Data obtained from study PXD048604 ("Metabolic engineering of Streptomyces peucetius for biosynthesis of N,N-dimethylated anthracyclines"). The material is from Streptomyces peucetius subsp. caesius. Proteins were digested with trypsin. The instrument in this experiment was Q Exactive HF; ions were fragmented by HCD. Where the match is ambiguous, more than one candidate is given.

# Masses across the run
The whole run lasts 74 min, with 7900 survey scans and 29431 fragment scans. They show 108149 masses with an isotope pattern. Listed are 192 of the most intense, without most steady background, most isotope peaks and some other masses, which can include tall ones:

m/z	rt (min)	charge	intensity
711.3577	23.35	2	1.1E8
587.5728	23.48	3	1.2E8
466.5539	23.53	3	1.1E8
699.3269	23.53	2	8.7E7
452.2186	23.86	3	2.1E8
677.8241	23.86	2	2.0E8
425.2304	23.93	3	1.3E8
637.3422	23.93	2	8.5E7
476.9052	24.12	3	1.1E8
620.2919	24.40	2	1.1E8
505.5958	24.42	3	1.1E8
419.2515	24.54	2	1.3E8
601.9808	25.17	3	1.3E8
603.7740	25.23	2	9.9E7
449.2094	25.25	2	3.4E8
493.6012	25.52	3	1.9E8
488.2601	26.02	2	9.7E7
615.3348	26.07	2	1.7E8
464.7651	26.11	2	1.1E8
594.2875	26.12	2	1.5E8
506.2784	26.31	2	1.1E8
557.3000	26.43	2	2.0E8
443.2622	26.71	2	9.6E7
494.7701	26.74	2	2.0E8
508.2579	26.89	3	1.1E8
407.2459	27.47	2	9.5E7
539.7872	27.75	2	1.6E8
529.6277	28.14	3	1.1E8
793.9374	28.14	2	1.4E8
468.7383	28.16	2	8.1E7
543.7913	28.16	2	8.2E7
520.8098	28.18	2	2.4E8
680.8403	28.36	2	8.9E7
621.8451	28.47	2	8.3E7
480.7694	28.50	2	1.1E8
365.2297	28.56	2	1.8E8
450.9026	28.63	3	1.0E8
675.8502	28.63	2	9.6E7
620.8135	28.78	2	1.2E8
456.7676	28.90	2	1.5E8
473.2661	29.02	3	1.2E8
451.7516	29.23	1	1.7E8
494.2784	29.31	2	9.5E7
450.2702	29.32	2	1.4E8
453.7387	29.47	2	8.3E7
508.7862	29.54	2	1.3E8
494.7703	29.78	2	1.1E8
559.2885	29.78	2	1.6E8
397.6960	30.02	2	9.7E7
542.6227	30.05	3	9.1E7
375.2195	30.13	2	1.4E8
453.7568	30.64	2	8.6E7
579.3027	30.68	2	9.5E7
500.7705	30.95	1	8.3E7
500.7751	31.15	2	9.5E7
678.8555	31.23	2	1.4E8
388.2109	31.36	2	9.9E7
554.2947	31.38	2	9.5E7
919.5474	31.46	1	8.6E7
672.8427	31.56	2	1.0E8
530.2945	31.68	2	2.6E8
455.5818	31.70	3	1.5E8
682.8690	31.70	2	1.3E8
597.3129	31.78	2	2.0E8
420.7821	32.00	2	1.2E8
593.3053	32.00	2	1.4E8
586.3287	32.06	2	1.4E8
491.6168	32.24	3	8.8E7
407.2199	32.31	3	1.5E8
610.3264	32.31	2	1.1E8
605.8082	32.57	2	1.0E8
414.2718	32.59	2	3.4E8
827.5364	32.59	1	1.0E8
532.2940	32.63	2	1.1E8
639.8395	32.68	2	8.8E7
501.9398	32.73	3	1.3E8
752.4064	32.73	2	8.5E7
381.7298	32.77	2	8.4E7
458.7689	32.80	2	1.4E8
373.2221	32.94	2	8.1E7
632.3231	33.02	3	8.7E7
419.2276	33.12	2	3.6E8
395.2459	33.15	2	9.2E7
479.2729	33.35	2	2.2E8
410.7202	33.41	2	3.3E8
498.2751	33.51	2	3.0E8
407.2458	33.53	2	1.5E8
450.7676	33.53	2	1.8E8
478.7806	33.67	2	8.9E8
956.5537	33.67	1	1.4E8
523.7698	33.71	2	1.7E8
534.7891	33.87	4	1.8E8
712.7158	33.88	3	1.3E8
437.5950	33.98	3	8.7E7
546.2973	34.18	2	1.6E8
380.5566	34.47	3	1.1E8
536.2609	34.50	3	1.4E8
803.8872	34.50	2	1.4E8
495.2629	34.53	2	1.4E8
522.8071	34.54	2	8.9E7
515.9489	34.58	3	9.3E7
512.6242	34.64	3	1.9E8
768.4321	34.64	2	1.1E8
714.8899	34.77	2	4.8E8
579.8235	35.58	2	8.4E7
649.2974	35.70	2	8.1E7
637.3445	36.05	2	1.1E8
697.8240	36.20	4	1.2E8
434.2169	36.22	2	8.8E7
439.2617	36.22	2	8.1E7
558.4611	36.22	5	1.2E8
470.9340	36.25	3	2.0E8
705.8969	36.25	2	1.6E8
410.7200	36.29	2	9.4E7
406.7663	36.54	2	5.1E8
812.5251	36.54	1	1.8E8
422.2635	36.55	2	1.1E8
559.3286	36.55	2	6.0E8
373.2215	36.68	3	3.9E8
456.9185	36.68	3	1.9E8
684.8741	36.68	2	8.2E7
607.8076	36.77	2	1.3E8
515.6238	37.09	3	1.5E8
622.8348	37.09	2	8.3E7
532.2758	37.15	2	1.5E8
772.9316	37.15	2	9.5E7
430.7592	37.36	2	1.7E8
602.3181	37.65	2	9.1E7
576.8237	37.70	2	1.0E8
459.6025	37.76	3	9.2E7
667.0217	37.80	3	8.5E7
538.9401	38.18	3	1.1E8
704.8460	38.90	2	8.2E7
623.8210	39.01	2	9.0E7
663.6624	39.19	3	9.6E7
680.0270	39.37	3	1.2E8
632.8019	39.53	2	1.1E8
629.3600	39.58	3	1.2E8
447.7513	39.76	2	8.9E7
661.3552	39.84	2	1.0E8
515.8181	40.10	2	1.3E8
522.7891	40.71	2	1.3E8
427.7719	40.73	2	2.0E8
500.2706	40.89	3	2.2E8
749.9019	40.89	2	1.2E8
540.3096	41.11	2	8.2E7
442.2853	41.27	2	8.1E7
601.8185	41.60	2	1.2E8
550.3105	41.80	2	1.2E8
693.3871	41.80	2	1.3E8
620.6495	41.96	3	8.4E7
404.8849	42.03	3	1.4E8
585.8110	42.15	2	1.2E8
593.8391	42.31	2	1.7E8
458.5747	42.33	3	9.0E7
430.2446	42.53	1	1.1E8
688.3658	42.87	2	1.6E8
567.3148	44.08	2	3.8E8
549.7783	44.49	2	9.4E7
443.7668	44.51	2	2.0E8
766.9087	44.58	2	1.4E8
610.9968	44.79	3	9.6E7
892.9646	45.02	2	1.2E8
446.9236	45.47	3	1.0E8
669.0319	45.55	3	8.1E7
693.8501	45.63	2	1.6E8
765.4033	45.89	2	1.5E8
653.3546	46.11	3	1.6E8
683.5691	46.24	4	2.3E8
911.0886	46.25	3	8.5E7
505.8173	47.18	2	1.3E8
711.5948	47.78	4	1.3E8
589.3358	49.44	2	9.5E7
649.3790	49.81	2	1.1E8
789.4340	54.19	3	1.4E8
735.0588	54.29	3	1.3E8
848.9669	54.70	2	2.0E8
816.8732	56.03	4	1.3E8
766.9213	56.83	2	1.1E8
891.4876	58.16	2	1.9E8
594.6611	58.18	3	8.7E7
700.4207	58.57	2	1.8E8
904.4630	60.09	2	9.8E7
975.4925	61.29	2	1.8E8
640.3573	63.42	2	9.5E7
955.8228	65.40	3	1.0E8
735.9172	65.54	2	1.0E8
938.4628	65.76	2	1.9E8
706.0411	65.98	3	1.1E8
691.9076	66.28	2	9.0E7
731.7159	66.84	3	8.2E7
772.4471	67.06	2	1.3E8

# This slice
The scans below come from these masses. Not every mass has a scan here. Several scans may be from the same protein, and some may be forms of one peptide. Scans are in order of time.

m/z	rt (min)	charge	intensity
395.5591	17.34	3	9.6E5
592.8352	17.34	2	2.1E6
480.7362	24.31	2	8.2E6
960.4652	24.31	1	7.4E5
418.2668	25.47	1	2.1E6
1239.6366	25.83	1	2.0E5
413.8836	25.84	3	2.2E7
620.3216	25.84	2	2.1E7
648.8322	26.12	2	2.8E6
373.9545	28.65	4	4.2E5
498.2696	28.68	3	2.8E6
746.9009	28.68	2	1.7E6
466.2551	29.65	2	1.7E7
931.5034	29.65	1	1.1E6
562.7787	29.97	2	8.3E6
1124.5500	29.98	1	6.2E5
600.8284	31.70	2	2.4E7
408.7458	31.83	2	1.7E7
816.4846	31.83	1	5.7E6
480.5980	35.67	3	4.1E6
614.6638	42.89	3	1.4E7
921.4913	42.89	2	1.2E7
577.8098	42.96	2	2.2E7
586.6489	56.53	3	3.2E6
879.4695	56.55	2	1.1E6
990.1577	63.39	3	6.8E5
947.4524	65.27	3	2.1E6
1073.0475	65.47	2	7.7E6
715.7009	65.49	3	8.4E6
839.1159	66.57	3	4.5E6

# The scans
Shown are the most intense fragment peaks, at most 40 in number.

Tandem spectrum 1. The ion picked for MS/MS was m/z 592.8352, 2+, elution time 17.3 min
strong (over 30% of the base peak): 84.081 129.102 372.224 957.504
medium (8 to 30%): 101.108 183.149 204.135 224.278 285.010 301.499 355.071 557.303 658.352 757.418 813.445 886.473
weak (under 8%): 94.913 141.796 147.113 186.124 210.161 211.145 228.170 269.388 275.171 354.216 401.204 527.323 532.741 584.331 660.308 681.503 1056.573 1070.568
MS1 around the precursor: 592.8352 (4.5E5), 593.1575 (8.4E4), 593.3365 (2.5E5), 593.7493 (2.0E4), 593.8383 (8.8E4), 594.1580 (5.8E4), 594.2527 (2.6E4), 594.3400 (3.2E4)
Interpreted peaks: 84.08 is imm(K-NH3); 101.11 is a1; 129.10 is y1-H2O; 147.11 is y1; 186.12 is y2-H2O; 204.14 is y2; 210.16 is b2-H2O; 211.15 is b2-NH3; 228.17 is b2; 275.17 is y3; 354.22 is y4-H2O; 372.22 is y4; 401.20 is internal-AEVT; 527.32 is b5; 557.30 is y6; 584.33 is precursor-NH3++; 658.35 is y7; 757.42 is y8; 813.45 is b8; 886.47 is y9; 957.50 is y10; 1056.57 is y11
Candidate sequences:
  KVAEVTGQPAGK (0.99)

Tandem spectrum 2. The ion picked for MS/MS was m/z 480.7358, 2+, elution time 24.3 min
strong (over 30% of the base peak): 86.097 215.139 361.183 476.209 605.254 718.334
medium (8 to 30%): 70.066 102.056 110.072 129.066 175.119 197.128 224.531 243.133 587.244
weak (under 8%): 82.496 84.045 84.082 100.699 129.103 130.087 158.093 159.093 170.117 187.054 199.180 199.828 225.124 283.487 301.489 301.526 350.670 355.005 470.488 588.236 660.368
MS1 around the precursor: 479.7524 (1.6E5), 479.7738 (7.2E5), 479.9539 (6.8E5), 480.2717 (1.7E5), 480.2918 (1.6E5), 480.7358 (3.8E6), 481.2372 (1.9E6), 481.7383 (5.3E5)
Interpreted peaks: 84.05 is imm(E-H2O); 86.10 is imm(L/I); 102.06 is a1; 158.09 is y1-NH3; 175.12 is y1; 215.14 is a2; 225.12 is b2-H2O; 243.13 is b2; 350.67 is y6-H2O++; 361.18 is y3; 476.21 is y4; 587.24 is y5-H2O; 605.25 is y5; 718.33 is y6
Candidate sequences:
  EILEDGER (0.99)

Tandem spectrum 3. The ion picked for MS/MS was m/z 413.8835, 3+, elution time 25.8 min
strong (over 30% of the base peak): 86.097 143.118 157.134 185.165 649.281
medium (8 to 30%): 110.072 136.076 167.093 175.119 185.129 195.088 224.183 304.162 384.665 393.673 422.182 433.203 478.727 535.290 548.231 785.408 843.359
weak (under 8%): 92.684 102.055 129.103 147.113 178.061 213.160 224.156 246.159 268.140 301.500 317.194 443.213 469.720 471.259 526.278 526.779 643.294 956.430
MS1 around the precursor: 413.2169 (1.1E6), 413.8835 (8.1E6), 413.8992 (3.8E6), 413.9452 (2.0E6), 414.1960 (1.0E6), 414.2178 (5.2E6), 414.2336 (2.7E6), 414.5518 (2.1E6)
Interpreted peaks: 86.10 is imm(L/I); 102.06 is imm(E); 110.07 is imm(H); 157.13 is a2; 167.09 is internal-GH-CO; 175.12 is y1; 185.13 is b2; 185.17 is internal-LV-CO; 195.09 is internal-GH; 213.16 is internal-LV; 304.16 is y2; 384.67 is y6-H2O++; 393.67 is y6++; 422.18 is y7++; 433.20 is y3; 469.72 is y8-H2O++; 478.73 is y8++; 548.23 is y4; 649.28 is y5; 843.36 is y7
Candidate sequences:
  ALVIGHTDEER (0.99)

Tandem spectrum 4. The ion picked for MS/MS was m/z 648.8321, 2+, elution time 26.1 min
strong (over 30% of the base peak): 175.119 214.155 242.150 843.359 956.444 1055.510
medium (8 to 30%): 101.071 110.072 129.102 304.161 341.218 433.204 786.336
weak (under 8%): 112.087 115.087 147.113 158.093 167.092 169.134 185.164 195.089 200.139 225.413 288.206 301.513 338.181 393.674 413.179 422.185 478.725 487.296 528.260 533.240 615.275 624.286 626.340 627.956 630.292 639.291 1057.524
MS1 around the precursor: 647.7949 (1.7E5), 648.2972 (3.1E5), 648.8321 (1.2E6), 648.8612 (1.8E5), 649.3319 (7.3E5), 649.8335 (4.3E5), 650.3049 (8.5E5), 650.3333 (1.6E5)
Relative to scan 3, the neutral mass is about 57.02 Da heavier. Shared peaks include that scan's y1, y2, y3, y6++, y7, y7++ and y8++. Shifted by that mass: that scan's b2 to 242.15.
Interpreted peaks: 101.07 is a1; 110.07 is imm(H); 112.09 is imm(R-NH3); 158.09 is y1-NH3; 167.09 is internal-GH-CO; 175.12 is y1; 195.09 is internal-GH; 214.16 is a2; 242.15 is b2; 304.16 is y2; 341.22 is b3; 393.67 is y6++; 413.18 is y7-H2O++; 422.19 is y7++; 433.20 is y3; 478.73 is y8++; 528.26 is y9++; 786.34 is y6; 843.36 is y7; 956.44 is y8; 1055.51 is y9
Candidate sequences:
  [Carbamidomethyl]-ALVIGHTDEER (0.70)

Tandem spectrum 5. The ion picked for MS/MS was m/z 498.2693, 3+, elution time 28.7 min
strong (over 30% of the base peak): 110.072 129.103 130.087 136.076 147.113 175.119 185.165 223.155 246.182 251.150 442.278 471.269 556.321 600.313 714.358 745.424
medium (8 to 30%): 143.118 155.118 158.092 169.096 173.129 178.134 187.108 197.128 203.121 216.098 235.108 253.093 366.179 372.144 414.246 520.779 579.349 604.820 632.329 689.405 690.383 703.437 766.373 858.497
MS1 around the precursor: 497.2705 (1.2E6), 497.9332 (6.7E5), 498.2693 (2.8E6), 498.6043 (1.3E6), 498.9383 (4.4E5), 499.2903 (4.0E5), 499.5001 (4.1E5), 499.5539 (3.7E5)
Interpreted peaks: 110.07 is imm(H); 129.10 is y1-H2O; 130.09 is y1-NH3; 147.11 is y1; 173.13 is y3++; 185.17 is a2; 246.18 is y2; 366.18 is internal-LHD; 703.44 is y7
Candidate sequences:
  VLHDHGMTAVSVVK (0.90)

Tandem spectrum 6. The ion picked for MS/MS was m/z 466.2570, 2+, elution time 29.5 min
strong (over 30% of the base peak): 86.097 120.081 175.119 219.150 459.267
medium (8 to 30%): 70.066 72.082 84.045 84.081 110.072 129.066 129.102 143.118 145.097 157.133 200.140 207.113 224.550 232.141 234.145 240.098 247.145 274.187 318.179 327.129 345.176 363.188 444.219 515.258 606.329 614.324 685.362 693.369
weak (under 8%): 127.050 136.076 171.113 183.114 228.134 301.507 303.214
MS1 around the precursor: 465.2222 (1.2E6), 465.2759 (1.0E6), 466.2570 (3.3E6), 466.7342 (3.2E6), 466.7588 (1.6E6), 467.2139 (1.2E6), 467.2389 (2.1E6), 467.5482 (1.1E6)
Interpreted peaks: 70.07 is imm(P); 72.08 is imm(V); 120.08 is imm(F); 143.12 is internal-VA-CO; 171.11 is internal-VA; 175.12 is y1; 219.15 is a2; 232.14 is y2; 247.15 is b2; 318.18 is b3; 444.22 is y4; 515.26 is y5; 614.32 is y6; 685.36 is y7
Candidate sequences:
  FVAVAPDGR (0.98)

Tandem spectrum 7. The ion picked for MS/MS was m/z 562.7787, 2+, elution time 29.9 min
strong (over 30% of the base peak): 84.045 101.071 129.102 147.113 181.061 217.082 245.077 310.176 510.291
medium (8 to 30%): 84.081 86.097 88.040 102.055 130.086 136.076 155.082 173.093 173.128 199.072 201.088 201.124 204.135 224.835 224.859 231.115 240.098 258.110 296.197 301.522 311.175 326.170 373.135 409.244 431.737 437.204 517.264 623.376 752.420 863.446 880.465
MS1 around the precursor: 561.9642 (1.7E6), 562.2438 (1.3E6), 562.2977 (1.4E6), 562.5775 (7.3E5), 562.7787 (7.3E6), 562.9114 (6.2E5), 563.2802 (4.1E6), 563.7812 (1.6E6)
Interpreted peaks: 84.05 is imm(E-H2O); 84.08 is imm(K-NH3); 86.10 is imm(L/I); 88.04 is a1; 101.07 is imm(Q); 102.06 is imm(E); 129.10 is y1-H2O; 130.09 is y1-NH3; 136.08 is imm(Y); 147.11 is y1; 173.13 is internal-TV-CO; 201.12 is internal-TV; 217.08 is a2; 240.10 is internal-EQ-H2O; 245.08 is b2; 258.11 is internal-EQ; 310.18 is y2; 373.14 is b3; 409.24 is y3; 431.74 is y7-H2O++; 510.29 is y4; 623.38 is y5; 752.42 is y6; 863.45 is y7-NH3
Candidate sequences:
  DEQEITVYK (0.99)

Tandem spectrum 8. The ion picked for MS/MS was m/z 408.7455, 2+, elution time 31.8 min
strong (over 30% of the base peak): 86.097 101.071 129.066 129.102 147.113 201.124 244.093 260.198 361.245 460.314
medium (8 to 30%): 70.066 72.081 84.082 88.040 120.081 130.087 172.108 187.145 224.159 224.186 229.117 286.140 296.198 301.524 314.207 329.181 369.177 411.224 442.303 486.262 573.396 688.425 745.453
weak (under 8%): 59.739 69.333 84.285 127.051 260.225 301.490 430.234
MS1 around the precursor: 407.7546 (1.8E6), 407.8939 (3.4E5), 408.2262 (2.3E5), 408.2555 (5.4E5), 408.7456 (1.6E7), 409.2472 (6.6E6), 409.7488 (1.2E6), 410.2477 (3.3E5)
Interpreted peaks: 72.08 is imm(V); 84.08 is imm(K-NH3); 86.10 is imm(L/I); 88.04 is imm(D); 101.07 is a2; 129.07 is b2; 129.10 is y1-H2O; 130.09 is y1-NH3; 147.11 is y1; 201.12 is internal-VT; 229.12 is internal-DI; 244.09 is b3; 260.20 is y2; 286.14 is internal-GDI; 296.20 is internal-IVT-H2O; 314.21 is internal-IVT; 361.25 is y3; 442.30 is y4-H2O; 460.31 is y4; 573.40 is y5; 688.43 is y6; 745.45 is y7
Candidate sequences:
  AGDIVTLK (0.99)

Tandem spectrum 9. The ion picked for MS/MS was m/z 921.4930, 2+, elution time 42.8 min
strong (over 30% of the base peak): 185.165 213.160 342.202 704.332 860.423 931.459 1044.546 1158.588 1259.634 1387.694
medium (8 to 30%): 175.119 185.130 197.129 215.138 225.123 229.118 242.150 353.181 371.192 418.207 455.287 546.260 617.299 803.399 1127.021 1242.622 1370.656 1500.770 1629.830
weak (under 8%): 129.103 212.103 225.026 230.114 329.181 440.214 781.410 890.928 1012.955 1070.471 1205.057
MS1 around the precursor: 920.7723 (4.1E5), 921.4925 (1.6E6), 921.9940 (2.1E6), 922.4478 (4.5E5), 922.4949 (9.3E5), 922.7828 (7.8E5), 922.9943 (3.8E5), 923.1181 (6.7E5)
Interpreted peaks: 175.12 is y1; 185.13 is internal-LA; 185.17 is a2; 212.10 is internal-QT-H2O; 213.16 is b2; 229.12 is internal-VE; 230.11 is internal-QT; 242.15 is internal-LQ; 329.18 is internal-TNL; 342.20 is b3; 353.18 is internal-ELQ-H2O; 371.19 is internal-ELQ; 418.21 is y3; 455.29 is b4; 546.26 is y4; 617.30 is y5; 704.33 is y6; 781.41 is b7-NH3; 803.40 is y7; 860.42 is y8; 931.46 is y9; 1044.55 is y10; 1158.59 is y11; 1259.63 is y12; 1370.66 is y13-NH3; 1387.69 is y13; 1500.77 is y14; 1629.83 is y15
Candidate sequences:
  IVELQTNLAGVSAQNER (0.99)

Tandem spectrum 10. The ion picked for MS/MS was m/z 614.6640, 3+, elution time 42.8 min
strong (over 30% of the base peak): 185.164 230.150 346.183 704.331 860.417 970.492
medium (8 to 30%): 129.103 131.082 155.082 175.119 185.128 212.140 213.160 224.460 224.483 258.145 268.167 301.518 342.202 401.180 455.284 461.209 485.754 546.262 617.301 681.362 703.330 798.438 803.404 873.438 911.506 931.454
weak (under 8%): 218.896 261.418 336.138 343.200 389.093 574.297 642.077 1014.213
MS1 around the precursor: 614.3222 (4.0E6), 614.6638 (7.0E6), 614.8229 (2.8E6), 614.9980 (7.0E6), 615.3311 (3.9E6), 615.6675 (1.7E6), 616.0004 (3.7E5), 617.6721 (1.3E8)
The same neutral mass as scan 9, at another charge and at about the same time. Shared peaks include that scan's b4, y1, y4, y5, y6, y7, y8 and y9.
Interpreted peaks: 175.12 is y1; 185.13 is internal-LA; 185.16 is a2; 213.16 is b2; 258.15 is internal-VSA; 342.20 is b3; 401.18 is y3-NH3; 455.28 is b4; 546.26 is y4; 617.30 is y5; 704.33 is y6; 798.44 is b7; 803.40 is y7; 860.42 is y8; 911.51 is b8; 931.45 is y9
Candidate sequences:
  IVELQTNLAGVSAQNER (0.99)

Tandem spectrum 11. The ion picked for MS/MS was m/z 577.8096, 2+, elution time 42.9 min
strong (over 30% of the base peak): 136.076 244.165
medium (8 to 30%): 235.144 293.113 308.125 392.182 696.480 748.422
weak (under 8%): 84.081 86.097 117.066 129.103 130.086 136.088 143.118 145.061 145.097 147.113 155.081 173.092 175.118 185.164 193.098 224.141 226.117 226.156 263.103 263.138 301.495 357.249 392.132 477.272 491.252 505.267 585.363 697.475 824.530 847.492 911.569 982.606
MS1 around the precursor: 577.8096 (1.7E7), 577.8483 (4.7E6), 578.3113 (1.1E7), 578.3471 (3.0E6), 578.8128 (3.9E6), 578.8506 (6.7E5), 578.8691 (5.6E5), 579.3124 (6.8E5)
Interpreted peaks: 84.08 is imm(K-NH3); 86.10 is imm(L/I); 117.07 is a2; 129.10 is y1-H2O; 130.09 is y1-NH3; 136.08 is imm(Y); 145.06 is b2; 147.11 is y1; 226.16 is y2-H2O; 235.14 is internal-YV-CO; 244.17 is y2; 263.14 is internal-YV; 293.11 is internal-YE; 308.13 is b3; 357.25 is y3; 392.18 is internal-VYE; 491.25 is internal-VYEV; 505.27 is internal-YEVI; 585.36 is y5; 748.42 is y6; 847.49 is y7
Candidate sequences:
  SGYVYEVIPK (0.99)

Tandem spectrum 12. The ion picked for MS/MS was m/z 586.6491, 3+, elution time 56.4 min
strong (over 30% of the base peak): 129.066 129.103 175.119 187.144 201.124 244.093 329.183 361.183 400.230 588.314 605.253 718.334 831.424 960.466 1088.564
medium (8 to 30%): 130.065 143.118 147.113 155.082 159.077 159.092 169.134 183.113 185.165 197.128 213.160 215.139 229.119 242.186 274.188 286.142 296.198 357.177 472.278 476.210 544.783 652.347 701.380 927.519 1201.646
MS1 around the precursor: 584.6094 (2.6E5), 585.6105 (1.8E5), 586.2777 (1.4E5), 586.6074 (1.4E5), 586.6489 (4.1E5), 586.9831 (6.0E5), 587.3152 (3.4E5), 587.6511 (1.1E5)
Relative to scan 2, the neutral mass is about 797.47 Da heavier. Recurring here: that scan's y1, y3, y4, y5 and y6.
Interpreted peaks: 129.07 is b2; 175.12 is y1; 183.11 is internal-VT-H2O; 185.17 is internal-IV-CO; 187.14 is internal-TL-CO; 197.13 is internal-TL-H2O; 201.12 is internal-VT; 213.16 is internal-IV; 215.14 is internal-TL; 229.12 is internal-DI; 242.19 is internal-LK; 244.09 is b3; 286.14 is internal-GDI; 329.18 is a4; 357.18 is b4; 361.18 is y3; 472.28 is internal-TLKE; 476.21 is y4; 544.78 is y9++; 605.25 is y5; 701.38 is y12++; 718.33 is y6; 831.42 is y7; 927.52 is b9; 960.47 is y8; 1088.56 is y9; 1201.65 is y10
Candidate sequences:
  AGDIVTLKEILEDGER (0.99)

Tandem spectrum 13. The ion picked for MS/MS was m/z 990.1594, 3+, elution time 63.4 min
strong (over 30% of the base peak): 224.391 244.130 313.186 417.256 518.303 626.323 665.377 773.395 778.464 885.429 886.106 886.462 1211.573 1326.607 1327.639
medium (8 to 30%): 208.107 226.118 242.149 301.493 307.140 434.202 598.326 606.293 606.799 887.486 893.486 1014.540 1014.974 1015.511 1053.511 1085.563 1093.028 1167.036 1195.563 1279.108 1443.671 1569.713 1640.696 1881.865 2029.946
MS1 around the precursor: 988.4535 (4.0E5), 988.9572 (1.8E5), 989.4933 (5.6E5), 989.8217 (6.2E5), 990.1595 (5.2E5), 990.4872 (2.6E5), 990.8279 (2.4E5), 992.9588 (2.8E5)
Interpreted peaks: 226.12 is internal-QP; 242.15 is internal-LQ; 313.19 is b3; 417.26 is y4; 518.30 is y5; 606.29 is y11++; 606.80 is y11++ isotope; 665.38 is y6; 778.46 is y7; 885.43 is y25+++; 893.49 is y8; 1014.97 is y18++; 1053.51 is y9; 1085.56 is b11; 1093.03 is y20++; 1211.57 is y11; 1279.11 is y24++; 1326.61 is y12; 1327.64 is y25++; 1569.71 is y14; 1881.87 is y17
Candidate sequences:
  LAQPPAGFGVFLQANEDGTC[Carbamidomethyl]DIFTGGRK via the M+2 peak (0.99)

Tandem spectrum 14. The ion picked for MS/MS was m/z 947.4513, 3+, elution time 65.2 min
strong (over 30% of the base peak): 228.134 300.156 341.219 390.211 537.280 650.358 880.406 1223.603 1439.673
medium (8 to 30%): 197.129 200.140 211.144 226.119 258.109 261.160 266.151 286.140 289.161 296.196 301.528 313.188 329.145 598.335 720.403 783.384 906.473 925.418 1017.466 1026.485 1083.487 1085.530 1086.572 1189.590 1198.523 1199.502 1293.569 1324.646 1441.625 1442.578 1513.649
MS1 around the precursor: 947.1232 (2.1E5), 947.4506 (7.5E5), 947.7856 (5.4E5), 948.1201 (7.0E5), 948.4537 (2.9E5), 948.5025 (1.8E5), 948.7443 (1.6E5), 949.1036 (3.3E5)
Interpreted peaks: 226.12 is internal-PAG; 266.15 is internal-PPA; 289.16 is y3; 313.19 is b3; 390.21 is y4; 537.28 is y5; 650.36 is y6; 925.42 is y8; 1026.49 is y9; 1083.49 is y10; 1198.52 is y11; 1442.58 is y13; 1513.65 is y14
Candidate sequences:
  LAQPPAGFGVFLQAN[Deamidated]EDGTC[Carbamidomethyl]DIFTGGR via the M+1 peak (0.85)

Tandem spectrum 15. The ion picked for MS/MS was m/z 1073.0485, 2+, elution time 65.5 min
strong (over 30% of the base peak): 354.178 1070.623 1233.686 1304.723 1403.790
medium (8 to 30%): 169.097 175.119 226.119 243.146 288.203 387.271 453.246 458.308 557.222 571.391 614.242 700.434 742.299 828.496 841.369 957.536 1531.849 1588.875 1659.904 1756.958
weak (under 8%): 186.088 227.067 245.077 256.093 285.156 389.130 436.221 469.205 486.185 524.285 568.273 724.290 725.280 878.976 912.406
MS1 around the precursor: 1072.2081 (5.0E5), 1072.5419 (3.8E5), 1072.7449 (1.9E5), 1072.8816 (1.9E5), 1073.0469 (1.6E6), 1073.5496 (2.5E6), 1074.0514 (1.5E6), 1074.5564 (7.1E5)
Interpreted peaks: 169.10 is internal-PA; 175.12 is y1; 186.09 is internal-GQ; 226.12 is internal-PAG; 227.07 is internal-ED-H2O; 245.08 is internal-ED; 256.09 is b3-H2O; 285.16 is internal-GQV; 288.20 is y2; 354.18 is internal-PAGQ; 387.27 is y3; 389.13 is b4; 453.25 is internal-PAGQV; 458.31 is y4; 486.19 is b5; 524.29 is internal-PAGQVA; 557.22 is b6; 571.39 is y5; 614.24 is b7; 700.43 is y6; 724.29 is b8-H2O; 725.28 is b8-NH3; 742.30 is b8; 828.50 is y7; 841.37 is b9; 878.98 is y16++; 912.41 is b10; 957.54 is y8; 1070.62 is y9; 1233.69 is y10; 1304.72 is y11; 1403.79 is y12; 1531.85 is y13; 1588.88 is y14; 1659.90 is y15; 1756.96 is y16
Candidate sequences:
  GSEDPAGQVAYLEQEIAVLR (0.99)

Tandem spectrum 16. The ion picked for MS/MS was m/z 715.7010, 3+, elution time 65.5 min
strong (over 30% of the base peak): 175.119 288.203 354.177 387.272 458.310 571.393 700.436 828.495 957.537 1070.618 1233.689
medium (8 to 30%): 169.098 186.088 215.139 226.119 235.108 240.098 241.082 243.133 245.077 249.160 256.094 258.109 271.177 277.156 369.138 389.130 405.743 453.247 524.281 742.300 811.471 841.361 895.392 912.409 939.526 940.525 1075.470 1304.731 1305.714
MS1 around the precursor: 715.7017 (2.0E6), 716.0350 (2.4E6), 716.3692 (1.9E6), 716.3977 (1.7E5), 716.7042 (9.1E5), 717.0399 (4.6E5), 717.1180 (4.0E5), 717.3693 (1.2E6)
Same neutral mass as scan 15, in a different charge state and at about the same time. Recurring here: that scan's y4, y5, y6, y7, y8, y9, y10 and y11.
Interpreted peaks: 169.10 is internal-PA; 175.12 is y1; 186.09 is internal-GQ; 215.14 is internal-LE-CO; 226.12 is internal-PAG; 235.11 is internal-AY; 240.10 is internal-EQ-H2O; 243.13 is internal-LE; 245.08 is internal-ED; 249.16 is internal-YL-CO; 256.09 is b3-H2O; 258.11 is internal-EQ; 271.18 is y2-NH3; 277.16 is internal-YL; 288.20 is y2; 354.18 is internal-PAGQ; 387.27 is y3; 389.13 is b4; 405.74 is y7-H2O++; 453.25 is internal-PAGQV; 458.31 is y4; 524.28 is internal-PAGQVA; 571.39 is y5; 700.44 is y6; 742.30 is b8; 811.47 is y7-NH3; 828.50 is y7; 912.41 is b10; 939.53 is y8-H2O; 940.53 is y8-H2O isotope; 957.54 is y8; 1070.62 is y9; 1075.47 is b11; 1233.69 is y10; 1304.73 is y11
Candidate sequences:
  GSEDPAGQVAYLEQEIAVLR (0.99)

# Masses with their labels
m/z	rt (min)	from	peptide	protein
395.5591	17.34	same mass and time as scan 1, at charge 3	KVAEVTGQPAGK	arc
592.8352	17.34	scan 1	KVAEVTGQPAGK	arc
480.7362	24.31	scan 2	EILEDGER	arc
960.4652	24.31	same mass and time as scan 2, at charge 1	EILEDGER	arc
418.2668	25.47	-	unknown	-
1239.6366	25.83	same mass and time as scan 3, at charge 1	ALVIGHTDEER	arc
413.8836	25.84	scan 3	ALVIGHTDEER	arc
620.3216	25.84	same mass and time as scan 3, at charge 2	ALVIGHTDEER	arc
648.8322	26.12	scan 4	[Carbamidomethyl]-ALVIGHTDEER (uncertain)	arc, if the peptide is right
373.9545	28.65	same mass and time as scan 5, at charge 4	VLHDHGMTAVSVVK	-
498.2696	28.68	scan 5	VLHDHGMTAVSVVK	-
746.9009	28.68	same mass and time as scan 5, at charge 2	VLHDHGMTAVSVVK	-
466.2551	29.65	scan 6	FVAVAPDGR	-
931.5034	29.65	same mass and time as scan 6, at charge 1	FVAVAPDGR	-
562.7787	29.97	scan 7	DEQEITVYK	-
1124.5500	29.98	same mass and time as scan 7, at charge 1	DEQEITVYK	-
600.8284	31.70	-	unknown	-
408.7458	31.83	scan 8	AGDIVTLK	arc
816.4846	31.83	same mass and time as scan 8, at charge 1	AGDIVTLK	arc
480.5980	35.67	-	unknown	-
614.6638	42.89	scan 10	IVELQTNLAGVSAQNER	arc
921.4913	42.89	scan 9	IVELQTNLAGVSAQNER	arc
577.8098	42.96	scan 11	SGYVYEVIPK	arc
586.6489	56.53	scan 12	AGDIVTLKEILEDGER	arc
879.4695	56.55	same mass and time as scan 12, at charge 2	AGDIVTLKEILEDGER	arc
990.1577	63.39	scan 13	LAQPPAGFGVFLQANEDGTC[Carbamidomethyl]DIFTGGRK via the M+2 peak	arc
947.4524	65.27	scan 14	LAQPPAGFGVFLQAN[Deamidated]EDGTC[Carbamidomethyl]DIFTGGR via the M+1 peak	arc
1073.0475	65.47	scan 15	GSEDPAGQVAYLEQEIAVLR	arc
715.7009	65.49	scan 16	GSEDPAGQVAYLEQEIAVLR	arc
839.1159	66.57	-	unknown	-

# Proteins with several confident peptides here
- Scans 1, 2, 3, 8, 9, 10, 11, 12, 13, 14, 15 and 16: 10 peptides of AAA ATPase forming ring-shaped complexes (arc, A0ABY6I318). These scans cover residues 17-36, 53-69, 91-118, 155-181, 206-215 and 293-304 of its 588 residues. Scan 4 may belong here too.